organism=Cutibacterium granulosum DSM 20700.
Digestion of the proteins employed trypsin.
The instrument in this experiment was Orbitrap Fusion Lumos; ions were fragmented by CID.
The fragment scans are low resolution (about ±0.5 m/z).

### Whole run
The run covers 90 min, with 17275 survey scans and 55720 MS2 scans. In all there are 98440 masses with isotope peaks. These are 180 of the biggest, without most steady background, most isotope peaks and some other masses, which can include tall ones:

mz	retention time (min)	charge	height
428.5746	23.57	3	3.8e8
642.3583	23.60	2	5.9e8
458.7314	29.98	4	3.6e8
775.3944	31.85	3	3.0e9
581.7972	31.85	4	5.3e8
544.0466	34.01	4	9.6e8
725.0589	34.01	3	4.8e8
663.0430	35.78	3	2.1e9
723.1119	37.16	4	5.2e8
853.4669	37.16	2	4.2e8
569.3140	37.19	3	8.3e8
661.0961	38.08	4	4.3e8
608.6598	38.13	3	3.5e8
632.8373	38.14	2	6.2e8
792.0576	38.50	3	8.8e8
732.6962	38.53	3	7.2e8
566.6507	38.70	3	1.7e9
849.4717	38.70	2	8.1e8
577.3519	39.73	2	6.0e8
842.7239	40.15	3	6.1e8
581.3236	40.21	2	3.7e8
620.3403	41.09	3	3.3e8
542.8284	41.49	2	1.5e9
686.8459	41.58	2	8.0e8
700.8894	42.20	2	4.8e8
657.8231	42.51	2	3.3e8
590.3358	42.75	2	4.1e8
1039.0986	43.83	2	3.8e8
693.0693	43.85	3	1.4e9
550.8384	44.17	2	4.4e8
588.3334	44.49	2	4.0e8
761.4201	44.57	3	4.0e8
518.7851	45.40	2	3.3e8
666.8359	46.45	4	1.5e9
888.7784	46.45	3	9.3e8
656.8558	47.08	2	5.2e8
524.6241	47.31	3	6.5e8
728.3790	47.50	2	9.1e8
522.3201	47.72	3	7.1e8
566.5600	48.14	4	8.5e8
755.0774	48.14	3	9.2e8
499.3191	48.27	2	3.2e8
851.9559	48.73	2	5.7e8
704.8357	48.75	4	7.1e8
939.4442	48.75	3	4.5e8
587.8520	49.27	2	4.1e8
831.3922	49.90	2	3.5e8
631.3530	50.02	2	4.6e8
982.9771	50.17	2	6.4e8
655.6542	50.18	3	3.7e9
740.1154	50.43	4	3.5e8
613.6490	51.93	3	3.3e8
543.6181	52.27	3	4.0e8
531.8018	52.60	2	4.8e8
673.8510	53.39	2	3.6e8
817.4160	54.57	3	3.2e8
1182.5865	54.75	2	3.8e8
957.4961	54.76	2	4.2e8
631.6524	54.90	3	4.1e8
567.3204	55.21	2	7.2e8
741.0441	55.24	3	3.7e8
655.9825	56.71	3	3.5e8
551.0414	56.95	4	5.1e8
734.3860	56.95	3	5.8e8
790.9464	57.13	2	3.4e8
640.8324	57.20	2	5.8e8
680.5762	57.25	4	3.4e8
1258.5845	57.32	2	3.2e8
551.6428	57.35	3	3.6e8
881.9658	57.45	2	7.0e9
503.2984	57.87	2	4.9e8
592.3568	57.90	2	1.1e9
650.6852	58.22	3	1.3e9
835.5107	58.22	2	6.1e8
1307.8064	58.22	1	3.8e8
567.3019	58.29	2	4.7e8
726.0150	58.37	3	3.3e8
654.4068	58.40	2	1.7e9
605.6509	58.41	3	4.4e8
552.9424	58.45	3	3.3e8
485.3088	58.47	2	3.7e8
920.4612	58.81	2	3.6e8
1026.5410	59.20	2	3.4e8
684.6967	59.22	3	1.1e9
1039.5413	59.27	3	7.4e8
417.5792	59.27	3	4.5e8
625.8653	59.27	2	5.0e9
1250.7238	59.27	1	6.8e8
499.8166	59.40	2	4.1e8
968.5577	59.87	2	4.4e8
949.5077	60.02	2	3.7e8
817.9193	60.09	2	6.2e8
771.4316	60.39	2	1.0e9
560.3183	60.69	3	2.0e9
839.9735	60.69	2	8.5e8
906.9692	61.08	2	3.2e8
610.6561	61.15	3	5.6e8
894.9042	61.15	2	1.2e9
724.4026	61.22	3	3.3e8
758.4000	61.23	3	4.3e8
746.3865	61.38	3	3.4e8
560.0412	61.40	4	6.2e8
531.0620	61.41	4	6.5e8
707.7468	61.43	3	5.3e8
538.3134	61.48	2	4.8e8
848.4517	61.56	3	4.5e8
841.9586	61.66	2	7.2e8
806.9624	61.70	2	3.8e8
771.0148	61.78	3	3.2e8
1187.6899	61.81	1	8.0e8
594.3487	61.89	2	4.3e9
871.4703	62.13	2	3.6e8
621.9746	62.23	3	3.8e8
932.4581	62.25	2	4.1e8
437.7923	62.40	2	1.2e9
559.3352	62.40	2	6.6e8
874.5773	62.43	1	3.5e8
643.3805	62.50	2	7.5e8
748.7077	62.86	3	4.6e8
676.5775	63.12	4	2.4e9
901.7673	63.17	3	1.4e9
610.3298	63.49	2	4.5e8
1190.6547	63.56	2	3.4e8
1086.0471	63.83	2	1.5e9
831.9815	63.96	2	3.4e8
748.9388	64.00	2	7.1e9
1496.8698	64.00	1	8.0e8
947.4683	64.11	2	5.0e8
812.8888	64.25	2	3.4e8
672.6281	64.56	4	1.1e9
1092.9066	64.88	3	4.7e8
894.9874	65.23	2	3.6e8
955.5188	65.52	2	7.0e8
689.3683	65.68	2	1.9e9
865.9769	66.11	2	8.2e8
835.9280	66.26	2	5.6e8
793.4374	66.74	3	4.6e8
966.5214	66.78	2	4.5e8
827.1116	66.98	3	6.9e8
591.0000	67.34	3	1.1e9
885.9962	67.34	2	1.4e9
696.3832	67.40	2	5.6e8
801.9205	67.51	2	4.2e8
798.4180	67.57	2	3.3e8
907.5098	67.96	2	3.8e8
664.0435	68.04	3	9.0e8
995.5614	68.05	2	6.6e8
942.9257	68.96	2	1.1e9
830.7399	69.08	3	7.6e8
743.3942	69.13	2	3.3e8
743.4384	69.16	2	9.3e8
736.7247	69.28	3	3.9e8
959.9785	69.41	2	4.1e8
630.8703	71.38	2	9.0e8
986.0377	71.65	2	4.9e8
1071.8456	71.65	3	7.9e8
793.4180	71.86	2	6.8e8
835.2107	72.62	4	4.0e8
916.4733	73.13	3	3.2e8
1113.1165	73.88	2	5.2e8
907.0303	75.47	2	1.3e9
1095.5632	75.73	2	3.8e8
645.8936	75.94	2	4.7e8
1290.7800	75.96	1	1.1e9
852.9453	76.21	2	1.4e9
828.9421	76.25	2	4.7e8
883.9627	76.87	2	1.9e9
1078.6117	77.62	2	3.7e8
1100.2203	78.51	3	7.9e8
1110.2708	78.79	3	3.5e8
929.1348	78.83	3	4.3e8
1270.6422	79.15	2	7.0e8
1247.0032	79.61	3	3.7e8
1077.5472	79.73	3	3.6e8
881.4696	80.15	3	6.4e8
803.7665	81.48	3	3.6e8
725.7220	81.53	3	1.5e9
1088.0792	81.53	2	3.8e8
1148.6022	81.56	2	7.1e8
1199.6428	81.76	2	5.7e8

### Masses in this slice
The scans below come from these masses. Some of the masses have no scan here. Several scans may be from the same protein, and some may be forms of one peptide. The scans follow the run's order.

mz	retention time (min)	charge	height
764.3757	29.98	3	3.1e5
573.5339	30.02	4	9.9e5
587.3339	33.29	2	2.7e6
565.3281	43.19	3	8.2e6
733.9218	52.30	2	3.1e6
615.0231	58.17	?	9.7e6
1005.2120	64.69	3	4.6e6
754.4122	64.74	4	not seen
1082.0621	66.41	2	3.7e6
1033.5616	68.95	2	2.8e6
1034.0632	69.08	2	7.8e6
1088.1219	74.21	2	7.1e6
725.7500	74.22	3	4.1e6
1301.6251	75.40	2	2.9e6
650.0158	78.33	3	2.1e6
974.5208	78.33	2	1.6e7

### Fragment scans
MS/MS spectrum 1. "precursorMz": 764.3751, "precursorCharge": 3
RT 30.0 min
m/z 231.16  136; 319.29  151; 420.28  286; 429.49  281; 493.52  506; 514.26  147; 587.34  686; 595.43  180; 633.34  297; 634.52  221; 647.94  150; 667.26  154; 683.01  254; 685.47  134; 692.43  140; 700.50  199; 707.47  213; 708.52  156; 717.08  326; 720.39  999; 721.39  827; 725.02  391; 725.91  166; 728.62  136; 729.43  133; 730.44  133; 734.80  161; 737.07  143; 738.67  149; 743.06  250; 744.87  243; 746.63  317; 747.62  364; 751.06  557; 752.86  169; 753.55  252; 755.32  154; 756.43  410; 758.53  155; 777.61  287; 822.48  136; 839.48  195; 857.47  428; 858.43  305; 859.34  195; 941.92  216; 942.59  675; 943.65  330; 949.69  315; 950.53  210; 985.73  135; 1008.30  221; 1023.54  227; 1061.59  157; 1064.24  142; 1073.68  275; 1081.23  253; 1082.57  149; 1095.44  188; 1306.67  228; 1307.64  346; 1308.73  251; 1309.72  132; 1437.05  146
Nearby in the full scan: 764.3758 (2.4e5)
Interpreted peaks:
y3 319.29
y9^2 429.49
y10^2 493.52
y6-18 514.26
b16^3 or b11-18^2 587.34
y7 633.34
y8 720.39
precursor-18^3 758.53
y15^2 or b14-18^2 777.61
y9-18 839.48
y9 857.47
y9 isotope 858.43
y19^2 949.69
y10 985.73
b21-18^2 1064.24
b12 1306.67
Proposed peptides:
#1 MDFSGLSRPTVDKHSTGGVGDK	0.90
Protein: Pyrimidine-nucleoside phosphorylase (L860_03445, A0A9X5R3B3)

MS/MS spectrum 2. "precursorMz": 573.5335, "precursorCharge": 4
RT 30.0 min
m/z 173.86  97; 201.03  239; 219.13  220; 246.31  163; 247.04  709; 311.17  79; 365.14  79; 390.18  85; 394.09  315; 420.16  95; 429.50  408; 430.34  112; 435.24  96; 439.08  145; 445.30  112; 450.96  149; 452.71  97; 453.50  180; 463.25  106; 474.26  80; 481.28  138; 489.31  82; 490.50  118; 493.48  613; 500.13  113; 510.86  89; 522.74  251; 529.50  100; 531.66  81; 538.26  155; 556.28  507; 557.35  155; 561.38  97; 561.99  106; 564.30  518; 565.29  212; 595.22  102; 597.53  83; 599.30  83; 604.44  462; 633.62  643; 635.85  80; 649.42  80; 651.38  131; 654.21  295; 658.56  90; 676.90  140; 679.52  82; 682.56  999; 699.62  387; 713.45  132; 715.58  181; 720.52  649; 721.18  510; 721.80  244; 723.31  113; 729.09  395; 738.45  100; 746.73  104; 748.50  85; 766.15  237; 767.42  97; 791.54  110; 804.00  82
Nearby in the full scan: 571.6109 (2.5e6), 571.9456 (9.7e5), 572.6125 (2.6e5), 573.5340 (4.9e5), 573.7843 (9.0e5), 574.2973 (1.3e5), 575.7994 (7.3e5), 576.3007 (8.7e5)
The same neutral mass as scan 1, at another charge and at about the same time. The peaks in common include scan 1's y8, y9^2 and y10^2.
Interpreted peaks:
a2 219.13
b2 247.04
b3 394.09
y9^2 429.50
b4-18 463.25
b4 481.28
y10^2 493.48
b5 538.26
y18^3 604.44
y7 or y19^3 633.62
b6 651.38
b12^2 654.21
y20^3 682.56
y14^2 699.62
y8 720.52
b7 738.45
Proposed peptides:
#1 MDFSGLSRPTVDKHSTGGVGDK	0.99
Protein: Pyrimidine-nucleoside phosphorylase (L860_03445, A0A9X5R3B3)

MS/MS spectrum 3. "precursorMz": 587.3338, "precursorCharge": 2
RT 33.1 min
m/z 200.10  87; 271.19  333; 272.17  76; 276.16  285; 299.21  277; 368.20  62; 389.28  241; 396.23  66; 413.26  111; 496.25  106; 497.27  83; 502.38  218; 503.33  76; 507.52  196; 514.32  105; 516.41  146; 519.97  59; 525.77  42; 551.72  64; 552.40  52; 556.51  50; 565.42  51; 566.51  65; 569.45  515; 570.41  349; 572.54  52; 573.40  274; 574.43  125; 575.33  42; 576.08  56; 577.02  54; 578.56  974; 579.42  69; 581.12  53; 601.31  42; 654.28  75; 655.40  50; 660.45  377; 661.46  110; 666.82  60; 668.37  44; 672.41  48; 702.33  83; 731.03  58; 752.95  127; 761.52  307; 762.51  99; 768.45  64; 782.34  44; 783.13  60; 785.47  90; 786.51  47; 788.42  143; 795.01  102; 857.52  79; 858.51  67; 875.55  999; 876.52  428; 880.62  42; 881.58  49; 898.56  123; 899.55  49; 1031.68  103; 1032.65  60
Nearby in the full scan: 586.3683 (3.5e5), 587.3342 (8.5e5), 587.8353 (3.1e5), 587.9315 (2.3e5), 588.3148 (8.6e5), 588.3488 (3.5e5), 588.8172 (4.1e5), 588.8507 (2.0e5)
Interpreted peaks:
b3 200.10
a4 271.19
y2 276.16
b4 299.21
y3 389.28
b5-17 396.23
b5 413.26
b6-18 496.25
y4 502.38
y4 isotope 503.33
y10-18^2 507.52
b6 514.32
y10^2 516.41
y5 573.40
y5 isotope 574.43
precursor-18^2 578.56
b7 601.31
b8-18 654.28
y6 660.45
y6 isotope 661.46
b8 672.41
y7 761.52
y7 isotope 762.51
b9-17 768.45
b9 785.47
b9 isotope 786.51
y8-18 857.52
y8 875.55
y8 isotope 876.52
b10-18 880.62
b10-17 881.58
b10 898.56
b10 isotope 899.55
y10 1031.68
y10 isotope 1032.65
Proposed peptides:
#1 AAGVNTSALITR	0.99
Protein: Pyrimidine-nucleoside phosphorylase (L860_03445, A0A9X5R3B3)

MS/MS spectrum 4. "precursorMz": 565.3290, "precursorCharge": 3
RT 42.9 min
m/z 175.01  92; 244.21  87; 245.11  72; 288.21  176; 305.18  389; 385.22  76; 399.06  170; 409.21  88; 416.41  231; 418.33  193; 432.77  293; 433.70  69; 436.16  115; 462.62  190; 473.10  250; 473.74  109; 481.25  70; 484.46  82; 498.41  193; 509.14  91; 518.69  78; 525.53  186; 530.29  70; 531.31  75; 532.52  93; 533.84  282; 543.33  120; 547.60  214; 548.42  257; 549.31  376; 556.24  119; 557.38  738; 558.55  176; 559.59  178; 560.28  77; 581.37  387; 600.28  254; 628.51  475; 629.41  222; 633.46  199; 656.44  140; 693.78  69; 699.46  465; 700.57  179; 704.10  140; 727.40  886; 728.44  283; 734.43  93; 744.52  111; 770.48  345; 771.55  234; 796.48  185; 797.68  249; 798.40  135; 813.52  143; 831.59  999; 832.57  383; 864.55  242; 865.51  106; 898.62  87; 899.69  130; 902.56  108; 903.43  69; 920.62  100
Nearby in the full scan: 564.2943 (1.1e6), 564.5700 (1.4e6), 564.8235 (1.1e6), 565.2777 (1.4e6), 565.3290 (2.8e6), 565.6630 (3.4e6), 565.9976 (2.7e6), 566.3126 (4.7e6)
Interpreted peaks:
y1 175.01
y2 288.21
b9^2 498.41
b10^2 533.84
y5 557.38
y5 isotope 558.55
precursor-18^3 559.59
b11-18^2 560.28
b5 600.28
y6 628.51
y6 isotope 629.41
y7 699.46
y7 isotope 700.57
b14^2 704.10
y8 770.48
b7 796.48
y9 898.62
Proposed peptides:
#1 ARKEDPVQAAAGVLLR	0.99
Protein: Pyrimidine-nucleoside phosphorylase (L860_03445, A0A9X5R3B3)

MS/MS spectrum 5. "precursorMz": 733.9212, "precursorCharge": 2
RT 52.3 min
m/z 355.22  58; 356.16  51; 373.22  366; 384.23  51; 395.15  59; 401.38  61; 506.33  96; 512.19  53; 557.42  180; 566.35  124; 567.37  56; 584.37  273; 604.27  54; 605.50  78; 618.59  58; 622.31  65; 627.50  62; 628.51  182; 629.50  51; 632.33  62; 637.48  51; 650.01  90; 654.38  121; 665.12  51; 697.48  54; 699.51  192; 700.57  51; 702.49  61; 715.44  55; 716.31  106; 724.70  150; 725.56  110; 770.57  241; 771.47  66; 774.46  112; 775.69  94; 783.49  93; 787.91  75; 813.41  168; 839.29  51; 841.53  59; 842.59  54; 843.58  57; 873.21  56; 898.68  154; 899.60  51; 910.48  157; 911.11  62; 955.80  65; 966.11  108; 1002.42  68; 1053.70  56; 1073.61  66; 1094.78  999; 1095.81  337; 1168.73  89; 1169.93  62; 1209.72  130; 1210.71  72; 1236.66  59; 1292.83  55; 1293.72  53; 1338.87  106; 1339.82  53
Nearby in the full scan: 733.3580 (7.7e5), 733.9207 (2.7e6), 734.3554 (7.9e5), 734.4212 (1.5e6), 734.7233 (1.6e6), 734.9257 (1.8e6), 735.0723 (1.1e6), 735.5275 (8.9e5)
Against scan 4, the neutral mass is about 227.14 Da lighter. Shared peaks include scan 4's y5, y6, y7, y8 and y9. Shifted by that mass: that scan's b5 to 373.22 (b3 here).
Interpreted peaks:
b3-18 355.22
b3 373.22
y3-17 384.23
y3 401.38
y5 557.42
y12^2 605.50
y6 628.51
y6 isotope 629.50
b6 697.48
y7 699.51
y7 isotope 700.57
y8 770.57
y8 isotope 771.47
y9 898.68
y9 isotope 899.60
b9 910.48
y11 1094.78
y11 isotope 1095.81
y12 1209.72
y12 isotope 1210.71
b13 1292.83
b13 isotope 1293.72
y13 1338.87
y13 isotope 1339.82
Proposed peptides:
#1 KEDPVQAAAGVLLR	0.99
Protein: Pyrimidine-nucleoside phosphorylase (L860_03445, A0A9X5R3B3)

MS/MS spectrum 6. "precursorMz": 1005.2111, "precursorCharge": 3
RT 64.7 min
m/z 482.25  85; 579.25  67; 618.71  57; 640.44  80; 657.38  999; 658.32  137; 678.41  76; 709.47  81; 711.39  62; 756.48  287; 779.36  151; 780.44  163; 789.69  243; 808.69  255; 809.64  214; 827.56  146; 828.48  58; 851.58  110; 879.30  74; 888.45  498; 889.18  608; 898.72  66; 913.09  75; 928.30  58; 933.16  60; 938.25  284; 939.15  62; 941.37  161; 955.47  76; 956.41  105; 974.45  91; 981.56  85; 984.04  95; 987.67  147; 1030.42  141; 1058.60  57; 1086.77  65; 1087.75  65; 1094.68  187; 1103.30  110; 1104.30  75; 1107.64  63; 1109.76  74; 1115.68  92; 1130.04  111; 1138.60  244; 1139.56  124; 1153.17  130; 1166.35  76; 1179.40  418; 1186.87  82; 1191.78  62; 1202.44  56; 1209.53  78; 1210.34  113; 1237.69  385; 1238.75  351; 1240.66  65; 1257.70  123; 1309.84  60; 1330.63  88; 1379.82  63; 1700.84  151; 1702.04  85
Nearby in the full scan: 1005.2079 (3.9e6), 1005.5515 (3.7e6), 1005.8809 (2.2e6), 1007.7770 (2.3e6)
Interpreted peaks:
y6-17 640.44
y6 657.38
y6 isotope 658.32
b8 711.39
y7 756.48
y8 827.56
y8 isotope 828.48
b18^2 879.30
y9 898.72
y10 955.47
b21^2 1030.42
b22^2 1058.60
y11 1115.68
b24^2 1130.04
a12 1138.60
b25^2 1179.40
y12 1186.87
y13-17 1240.66
y13 1257.70
Proposed peptides:
#1 HSTGGVGDKITLPLAPLVAAC[Carbamidomethyl]GAAVPQLSGR	0.90
Protein: Pyrimidine-nucleoside phosphorylase (L860_03445, A0A9X5R3B3)

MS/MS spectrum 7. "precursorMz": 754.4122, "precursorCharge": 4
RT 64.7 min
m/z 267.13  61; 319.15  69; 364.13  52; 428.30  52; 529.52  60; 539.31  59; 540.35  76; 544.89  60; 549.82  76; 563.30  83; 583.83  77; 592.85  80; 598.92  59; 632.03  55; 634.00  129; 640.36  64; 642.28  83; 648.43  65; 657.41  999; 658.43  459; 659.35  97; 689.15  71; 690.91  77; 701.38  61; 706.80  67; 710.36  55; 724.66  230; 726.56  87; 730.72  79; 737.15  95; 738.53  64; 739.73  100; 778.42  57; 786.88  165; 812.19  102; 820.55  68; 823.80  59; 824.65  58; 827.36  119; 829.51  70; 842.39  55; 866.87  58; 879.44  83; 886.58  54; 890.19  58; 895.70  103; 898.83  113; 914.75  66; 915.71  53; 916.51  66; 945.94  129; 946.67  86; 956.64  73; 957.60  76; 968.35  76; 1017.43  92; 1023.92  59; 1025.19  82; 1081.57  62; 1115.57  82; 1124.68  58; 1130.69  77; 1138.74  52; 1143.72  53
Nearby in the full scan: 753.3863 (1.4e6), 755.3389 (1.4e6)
Interpreted peaks:
y3 319.15
b6 539.31
b20^3 634.00
y6-17 640.36
y6 657.41
y6 isotope 658.43
b15^2 724.66
y15-18^2 726.56
y7-18 738.53
b25^3 786.88
y8 827.36
b17^2 829.51
b18^2 879.44
b19^2 914.75
y11 1115.57
Proposed peptides:
#1 HSTGGVGDKITLPLAPLVAAC[Carbamidomethyl]GAAVPQLSGR at M+1	0.90
Protein: Pyrimidine-nucleoside phosphorylase (L860_03445, A0A9X5R3B3)

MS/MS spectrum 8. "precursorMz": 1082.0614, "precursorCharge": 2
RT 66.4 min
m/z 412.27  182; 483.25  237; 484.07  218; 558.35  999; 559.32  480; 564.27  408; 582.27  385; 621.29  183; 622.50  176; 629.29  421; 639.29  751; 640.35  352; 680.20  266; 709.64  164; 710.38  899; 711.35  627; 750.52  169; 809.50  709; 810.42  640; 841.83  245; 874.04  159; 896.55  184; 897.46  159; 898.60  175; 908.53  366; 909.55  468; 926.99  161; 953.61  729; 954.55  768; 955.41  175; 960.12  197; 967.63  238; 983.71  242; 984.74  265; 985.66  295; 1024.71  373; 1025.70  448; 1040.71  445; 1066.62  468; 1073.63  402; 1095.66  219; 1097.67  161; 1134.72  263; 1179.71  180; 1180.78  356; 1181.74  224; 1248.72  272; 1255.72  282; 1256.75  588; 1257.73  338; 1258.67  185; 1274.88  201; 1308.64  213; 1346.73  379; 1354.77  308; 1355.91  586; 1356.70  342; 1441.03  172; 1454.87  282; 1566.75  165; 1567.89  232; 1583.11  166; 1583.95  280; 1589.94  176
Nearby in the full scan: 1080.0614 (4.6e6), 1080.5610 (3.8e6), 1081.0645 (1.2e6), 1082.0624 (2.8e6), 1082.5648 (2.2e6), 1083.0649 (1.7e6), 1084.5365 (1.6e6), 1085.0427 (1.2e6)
Interpreted peaks:
b4 483.25
y5 558.35
y5 isotope 559.32
b5-18 564.27
b5 582.27
b6-18 621.29
y6 629.29
b6 639.29
b6 isotope 640.35
b7 710.38
b8 809.50
y9 896.55
b9 908.53
y10 953.61
y11 1024.71
y12 1095.66
y13 1255.72
y14 1354.77
Proposed peptides:
#1 [Gln->pyro-Glu]-QLEEVGAVVC[Carbamidomethyl]AAGPGLAPADKK	0.99
Protein: Pyrimidine-nucleoside phosphorylase (L860_03445, A0A9X5R3B3)

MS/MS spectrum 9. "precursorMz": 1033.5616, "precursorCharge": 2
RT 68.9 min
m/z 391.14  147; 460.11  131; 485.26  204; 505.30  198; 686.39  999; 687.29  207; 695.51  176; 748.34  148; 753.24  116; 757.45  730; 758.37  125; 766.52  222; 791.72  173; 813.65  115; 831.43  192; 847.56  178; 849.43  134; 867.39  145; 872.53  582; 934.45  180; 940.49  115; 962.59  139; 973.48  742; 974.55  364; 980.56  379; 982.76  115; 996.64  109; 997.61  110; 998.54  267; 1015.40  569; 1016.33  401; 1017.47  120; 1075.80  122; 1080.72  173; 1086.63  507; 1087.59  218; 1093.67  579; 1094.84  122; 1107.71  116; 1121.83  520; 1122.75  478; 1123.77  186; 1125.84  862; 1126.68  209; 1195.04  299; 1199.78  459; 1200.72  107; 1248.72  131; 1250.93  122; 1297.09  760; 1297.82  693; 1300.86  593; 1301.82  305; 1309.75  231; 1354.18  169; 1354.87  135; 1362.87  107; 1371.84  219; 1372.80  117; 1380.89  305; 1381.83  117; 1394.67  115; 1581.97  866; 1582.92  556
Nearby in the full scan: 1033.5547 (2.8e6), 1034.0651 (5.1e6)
Interpreted peaks:
y4 460.11
b5 485.26
y6 686.39
y6 isotope 687.29
b7 695.51
b8-18 748.34
y7 757.45
y7 isotope 758.37
b8 766.52
y15^2 791.72
b9-18 849.43
b9 867.39
y8 872.53
b10-18 962.59
y9 973.48
y9 isotope 974.55
b10 980.56
b11-18 1075.80
y10 1086.63
y10 isotope 1087.59
b11 1093.67
b11 isotope 1094.84
y11 1199.78
y11 isotope 1200.72
y12 1300.86
y12 isotope 1301.82
b13 1309.75
b14-18 1362.87
y13 1371.84
y13 isotope 1372.80
b14 1380.89
b14 isotope 1381.83
y15 1581.97
y15 isotope 1582.92
Proposed peptides:
#1 VVTGQPLATLLTDAPEAVDR	0.99
Protein: Pyrimidine-nucleoside phosphorylase (L860_03445, A0A9X5R3B3)

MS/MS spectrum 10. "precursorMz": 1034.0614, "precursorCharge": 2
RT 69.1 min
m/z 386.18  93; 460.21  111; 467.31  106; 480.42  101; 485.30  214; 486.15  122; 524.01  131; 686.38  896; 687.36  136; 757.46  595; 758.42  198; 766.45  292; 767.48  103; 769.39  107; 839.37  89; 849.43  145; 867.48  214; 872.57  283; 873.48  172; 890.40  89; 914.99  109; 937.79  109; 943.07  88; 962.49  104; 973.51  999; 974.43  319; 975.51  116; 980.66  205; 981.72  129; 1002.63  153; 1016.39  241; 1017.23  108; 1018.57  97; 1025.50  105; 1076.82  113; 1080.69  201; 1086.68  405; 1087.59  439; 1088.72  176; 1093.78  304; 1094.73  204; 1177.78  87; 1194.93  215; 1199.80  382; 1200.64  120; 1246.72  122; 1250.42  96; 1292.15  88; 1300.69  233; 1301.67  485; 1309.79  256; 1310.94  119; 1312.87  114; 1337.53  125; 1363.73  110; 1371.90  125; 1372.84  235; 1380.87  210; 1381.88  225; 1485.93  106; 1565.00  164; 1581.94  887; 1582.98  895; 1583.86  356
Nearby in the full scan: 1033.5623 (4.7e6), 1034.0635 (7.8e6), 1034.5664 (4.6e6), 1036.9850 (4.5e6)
Interpreted peaks:
y4 460.21
b5-18 467.31
b5 485.30
y6 686.38
y6 isotope 687.36
y7 757.46
y7 isotope 758.42
b8 766.45
b8 isotope 767.48
b9 867.48
y8 872.57
y8 isotope 873.48
y9 973.51
y9 isotope 974.43
b10 980.66
b10 isotope 981.72
y10 1086.68
b11 1093.78
b11 isotope 1094.73
b12-17 1177.78
b12 1194.93
y11 1199.80
y11 isotope 1200.64
y12 1300.69
b13 1309.79
b13 isotope 1310.94
b14-17 1363.73
y13 1371.90
b14 1380.87
b14 isotope 1381.88
y15 1581.94
y15 isotope 1582.98
Proposed peptides:
#1 VVTGQPLATLLTDAPEAVDR at M+1	0.99
Protein: Pyrimidine-nucleoside phosphorylase (L860_03445, A0A9X5R3B3)

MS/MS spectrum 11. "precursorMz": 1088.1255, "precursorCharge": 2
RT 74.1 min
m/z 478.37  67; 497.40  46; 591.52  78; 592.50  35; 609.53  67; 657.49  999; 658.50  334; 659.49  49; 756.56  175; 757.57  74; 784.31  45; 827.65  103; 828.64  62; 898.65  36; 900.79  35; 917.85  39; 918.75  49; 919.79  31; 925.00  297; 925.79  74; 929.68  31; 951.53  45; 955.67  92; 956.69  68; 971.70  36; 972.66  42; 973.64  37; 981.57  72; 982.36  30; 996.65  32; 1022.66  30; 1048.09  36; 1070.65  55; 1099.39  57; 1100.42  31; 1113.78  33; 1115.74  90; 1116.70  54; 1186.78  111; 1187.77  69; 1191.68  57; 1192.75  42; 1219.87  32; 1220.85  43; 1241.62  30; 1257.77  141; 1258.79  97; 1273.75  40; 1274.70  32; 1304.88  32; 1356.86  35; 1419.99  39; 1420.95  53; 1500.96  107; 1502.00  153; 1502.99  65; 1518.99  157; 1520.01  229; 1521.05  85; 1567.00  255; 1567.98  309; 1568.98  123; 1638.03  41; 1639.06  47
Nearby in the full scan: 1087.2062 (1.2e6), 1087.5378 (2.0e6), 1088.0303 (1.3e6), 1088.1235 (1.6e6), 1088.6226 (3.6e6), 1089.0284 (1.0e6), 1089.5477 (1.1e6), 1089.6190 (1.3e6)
Against scan 6, this peptide measures about 838.38 Da lighter. Shared peaks include that scan's y6, y7, y8, y9, y10, y11, y12 and y13.
Interpreted peaks:
b6-18 591.52
b6 609.53
y6 657.49
y6 isotope 658.50
y7 756.56
y7 isotope 757.57
y8 827.65
y8 isotope 828.64
y9 898.65
b9-18 900.79
b9 918.75
b9 isotope 919.79
y19^2 925.00
y10 955.67
y10 isotope 956.69
b10-18 971.70
y11 1115.74
y11 isotope 1116.70
y12 1186.78
y12 isotope 1187.77
b12 1220.85
y13 1257.77
y13 isotope 1258.79
y14 1356.86
b15 1419.99
b16-18 1500.96
b16-17 1502.00
b16-17 isotope 1502.99
b16 1518.99
y16 1567.00
y16 isotope 1567.98
y17 1638.03
y17 isotope 1639.06
Proposed peptides:
#1 ITLPLAPLVAAC[Carbamidomethyl]GAAVPQLSGR	0.99
Protein: Pyrimidine-nucleoside phosphorylase (L860_03445, A0A9X5R3B3)

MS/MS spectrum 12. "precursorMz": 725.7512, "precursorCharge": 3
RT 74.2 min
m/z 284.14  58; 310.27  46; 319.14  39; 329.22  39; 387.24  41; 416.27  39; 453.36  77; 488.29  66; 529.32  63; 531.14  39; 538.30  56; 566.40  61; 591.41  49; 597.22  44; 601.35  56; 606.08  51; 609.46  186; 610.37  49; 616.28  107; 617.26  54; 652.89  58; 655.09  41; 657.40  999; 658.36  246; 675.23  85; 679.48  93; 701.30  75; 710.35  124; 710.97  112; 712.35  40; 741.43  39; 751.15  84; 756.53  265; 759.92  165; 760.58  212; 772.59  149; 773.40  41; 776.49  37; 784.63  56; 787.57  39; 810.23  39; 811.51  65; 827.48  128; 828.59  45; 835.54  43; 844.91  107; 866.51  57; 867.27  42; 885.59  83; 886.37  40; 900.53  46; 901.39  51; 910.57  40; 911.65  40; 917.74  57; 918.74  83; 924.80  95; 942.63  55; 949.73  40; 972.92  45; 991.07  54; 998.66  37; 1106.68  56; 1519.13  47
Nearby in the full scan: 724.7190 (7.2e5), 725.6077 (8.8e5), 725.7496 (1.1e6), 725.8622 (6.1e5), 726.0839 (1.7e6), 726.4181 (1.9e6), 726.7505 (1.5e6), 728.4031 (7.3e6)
The same neutral mass as scan 11, at another charge and at about the same time. Recurring here: that scan's b6, b9, y6, y7, y8 and y19^2.
Interpreted peaks:
b3-18 310.27
y3 319.14
y6^2 329.22
b11^2 531.14
b5 538.30
b6-18 591.41
b6 609.46
b6 isotope 610.37
y6 657.40
y6 isotope 658.36
b14^2 675.23
b15^2 710.35
b16-18^2 751.15
y7 756.53
b16^2 759.92
y8 827.48
y8 isotope 828.59
b9 918.74
y19^2 924.80
Proposed peptides:
#1 ITLPLAPLVAAC[Carbamidomethyl]GAAVPQLSGR	0.90
Protein: Pyrimidine-nucleoside phosphorylase (L860_03445, A0A9X5R3B3)

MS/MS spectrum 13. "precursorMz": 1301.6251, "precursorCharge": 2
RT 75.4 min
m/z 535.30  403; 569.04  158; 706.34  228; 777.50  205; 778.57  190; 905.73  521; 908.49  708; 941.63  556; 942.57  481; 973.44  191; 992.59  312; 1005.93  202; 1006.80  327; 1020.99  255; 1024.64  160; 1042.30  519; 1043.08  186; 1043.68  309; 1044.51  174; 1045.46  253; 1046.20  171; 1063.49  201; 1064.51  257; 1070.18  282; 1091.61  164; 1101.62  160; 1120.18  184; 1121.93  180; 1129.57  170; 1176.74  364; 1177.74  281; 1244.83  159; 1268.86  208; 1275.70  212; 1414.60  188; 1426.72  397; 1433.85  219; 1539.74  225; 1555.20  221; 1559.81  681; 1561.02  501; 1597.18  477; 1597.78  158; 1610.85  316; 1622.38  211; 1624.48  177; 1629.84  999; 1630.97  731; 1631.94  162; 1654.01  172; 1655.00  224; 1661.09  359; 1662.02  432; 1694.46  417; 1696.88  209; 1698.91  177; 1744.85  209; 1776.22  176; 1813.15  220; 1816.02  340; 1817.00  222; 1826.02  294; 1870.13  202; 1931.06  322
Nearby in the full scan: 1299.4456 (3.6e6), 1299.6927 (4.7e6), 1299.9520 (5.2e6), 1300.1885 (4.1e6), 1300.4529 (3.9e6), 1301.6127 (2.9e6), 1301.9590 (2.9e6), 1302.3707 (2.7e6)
Interpreted peaks:
y5 706.34
y6 777.50
y8 905.73
y17^2 908.49
b10 973.44
y9 992.59
y10 1063.49
y11 1176.74
y11 isotope 1177.74
y12 1275.70
b14 1426.72
b15 1539.74
b16 1610.85
y15 1629.84
y15 isotope 1630.97
y16 1744.85
y17 1816.02
y17 isotope 1817.00
b19 1826.02
y18 1931.06
Proposed peptides:
#1 MVEAAGLDADPEQVLASGAAMDVWR	0.99
Protein: Pyrimidine-nucleoside phosphorylase (L860_03445, A0A9X5R3B3)

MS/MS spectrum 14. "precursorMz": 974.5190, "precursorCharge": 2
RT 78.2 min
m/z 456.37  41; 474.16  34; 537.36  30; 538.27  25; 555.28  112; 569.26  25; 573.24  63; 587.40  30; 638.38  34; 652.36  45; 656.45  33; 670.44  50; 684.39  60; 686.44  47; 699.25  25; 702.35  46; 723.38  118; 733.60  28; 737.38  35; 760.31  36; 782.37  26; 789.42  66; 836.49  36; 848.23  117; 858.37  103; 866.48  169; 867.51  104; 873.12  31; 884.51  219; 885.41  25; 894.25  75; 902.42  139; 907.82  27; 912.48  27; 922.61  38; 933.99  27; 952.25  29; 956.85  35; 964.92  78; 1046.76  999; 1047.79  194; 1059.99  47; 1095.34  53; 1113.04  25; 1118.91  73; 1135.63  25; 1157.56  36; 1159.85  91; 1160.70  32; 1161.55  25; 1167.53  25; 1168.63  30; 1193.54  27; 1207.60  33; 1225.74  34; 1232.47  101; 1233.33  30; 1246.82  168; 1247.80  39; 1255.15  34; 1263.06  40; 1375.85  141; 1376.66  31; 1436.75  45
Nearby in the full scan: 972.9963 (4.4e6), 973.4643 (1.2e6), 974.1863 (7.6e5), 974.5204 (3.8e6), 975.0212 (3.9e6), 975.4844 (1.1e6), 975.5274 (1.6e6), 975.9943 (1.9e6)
Interpreted peaks:
b5-18 456.37
b5 474.16
b6-18 555.28
b6 573.24
y6 652.36
b7-18 684.39
b7 702.35
y7 723.38
b8 789.42
y8 836.49
b9-18 884.51
b9-18 isotope 885.41
b9 902.42
y10 1046.76
y10 isotope 1047.79
y11 1159.85
y11 isotope 1160.70
b12-18 1207.60
b12 1225.74
y12 1246.82
y12 isotope 1247.80
y13 1375.85
y13 isotope 1376.66
Proposed peptides:
#1 DVTGTVESIPLIASSIMSK	0.99
Protein: Pyrimidine-nucleoside phosphorylase (L860_03445, A0A9X5R3B3)

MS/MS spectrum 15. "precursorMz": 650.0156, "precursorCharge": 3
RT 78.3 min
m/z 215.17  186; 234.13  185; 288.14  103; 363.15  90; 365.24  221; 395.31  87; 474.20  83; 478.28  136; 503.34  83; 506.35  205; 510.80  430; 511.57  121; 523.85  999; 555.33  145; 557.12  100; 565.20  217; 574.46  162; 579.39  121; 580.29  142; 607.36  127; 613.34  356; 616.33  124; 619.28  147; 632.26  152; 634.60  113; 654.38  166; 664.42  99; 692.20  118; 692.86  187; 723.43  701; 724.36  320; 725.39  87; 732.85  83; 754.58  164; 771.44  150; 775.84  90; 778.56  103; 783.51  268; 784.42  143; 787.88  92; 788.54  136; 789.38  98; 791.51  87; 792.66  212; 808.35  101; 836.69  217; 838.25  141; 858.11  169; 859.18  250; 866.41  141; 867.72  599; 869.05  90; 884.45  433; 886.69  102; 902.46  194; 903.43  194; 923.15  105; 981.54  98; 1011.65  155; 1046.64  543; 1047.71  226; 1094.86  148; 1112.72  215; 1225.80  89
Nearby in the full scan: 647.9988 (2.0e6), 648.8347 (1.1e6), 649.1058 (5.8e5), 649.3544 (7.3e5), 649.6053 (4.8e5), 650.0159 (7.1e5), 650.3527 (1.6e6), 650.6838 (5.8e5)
The same neutral mass as scan 14, in a different charge state and at about the same time. Shared peaks include that scan's b5, b9, b12, y7 and y10.
Interpreted peaks:
b2 215.17
y2 234.13
a3 288.14
y3 365.24
b5 474.20
y4 478.28
y10^2 523.85
b6-18 555.33
b11^2 557.12
y5 565.20
b12^2 613.34
y7 723.43
y7 isotope 724.36
b8-18 771.44
b16-18^2 783.51
y15^2 788.54
b16^2 792.66
b17^2 858.11
y17^2 867.72
b9-18 884.45
b9 902.46
b10-18 981.54
y10 1046.64
y10 isotope 1047.71
b11 1112.72
b12 1225.80
Proposed peptides:
#1 DVTGTVESIPLIASSIMSK	0.99
Protein: Pyrimidine-nucleoside phosphorylase (L860_03445, A0A9X5R3B3)

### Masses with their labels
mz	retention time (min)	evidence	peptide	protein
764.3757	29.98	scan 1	MDFSGLSRPTVDKHSTGGVGDK	Pyrimidine-nucleoside phosphorylase (A0A9X5R3B3)
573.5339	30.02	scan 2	MDFSGLSRPTVDKHSTGGVGDK	Pyrimidine-nucleoside phosphorylase (A0A9X5R3B3)
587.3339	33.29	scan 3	AAGVNTSALITR	Pyrimidine-nucleoside phosphorylase (A0A9X5R3B3)
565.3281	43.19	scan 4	ARKEDPVQAAAGVLLR	Pyrimidine-nucleoside phosphorylase (A0A9X5R3B3)
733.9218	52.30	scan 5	KEDPVQAAAGVLLR	Pyrimidine-nucleoside phosphorylase (A0A9X5R3B3)
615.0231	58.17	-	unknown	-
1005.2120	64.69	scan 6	HSTGGVGDKITLPLAPLVAAC[Carbamidomethyl]GAAVPQLSGR	Pyrimidine-nucleoside phosphorylase (A0A9X5R3B3)
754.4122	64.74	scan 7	HSTGGVGDKITLPLAPLVAAC[Carbamidomethyl]GAAVPQLSGR at M+1	Pyrimidine-nucleoside phosphorylase (A0A9X5R3B3)
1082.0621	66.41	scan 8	[Gln->pyro-Glu]-QLEEVGAVVC[Carbamidomethyl]AAGPGLAPADKK	Pyrimidine-nucleoside phosphorylase (A0A9X5R3B3)
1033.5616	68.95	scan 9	VVTGQPLATLLTDAPEAVDR	Pyrimidine-nucleoside phosphorylase (A0A9X5R3B3)
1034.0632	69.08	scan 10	VVTGQPLATLLTDAPEAVDR at M+1	Pyrimidine-nucleoside phosphorylase (A0A9X5R3B3)
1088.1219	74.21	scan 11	ITLPLAPLVAAC[Carbamidomethyl]GAAVPQLSGR	Pyrimidine-nucleoside phosphorylase (A0A9X5R3B3)
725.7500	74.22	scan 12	ITLPLAPLVAAC[Carbamidomethyl]GAAVPQLSGR	Pyrimidine-nucleoside phosphorylase (A0A9X5R3B3)
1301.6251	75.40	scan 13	MVEAAGLDADPEQVLASGAAMDVWR	Pyrimidine-nucleoside phosphorylase (A0A9X5R3B3)
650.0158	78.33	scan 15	DVTGTVESIPLIASSIMSK	Pyrimidine-nucleoside phosphorylase (A0A9X5R3B3)
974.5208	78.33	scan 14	DVTGTVESIPLIASSIMSK	Pyrimidine-nucleoside phosphorylase (A0A9X5R3B3)

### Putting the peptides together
- Scans 1, 2, 3, 4, 5, 6, 7, 8, 9, 10, 11, 12, 13, 14 and 15: 10 peptides of Pyrimidine-nucleoside phosphorylase (L860_03445, A0A9X5R3B3). These scans cover residues 72-115, 145-166, 172-190, 230-241, 282-306, 357-372 and 379-398 of its 424 residues.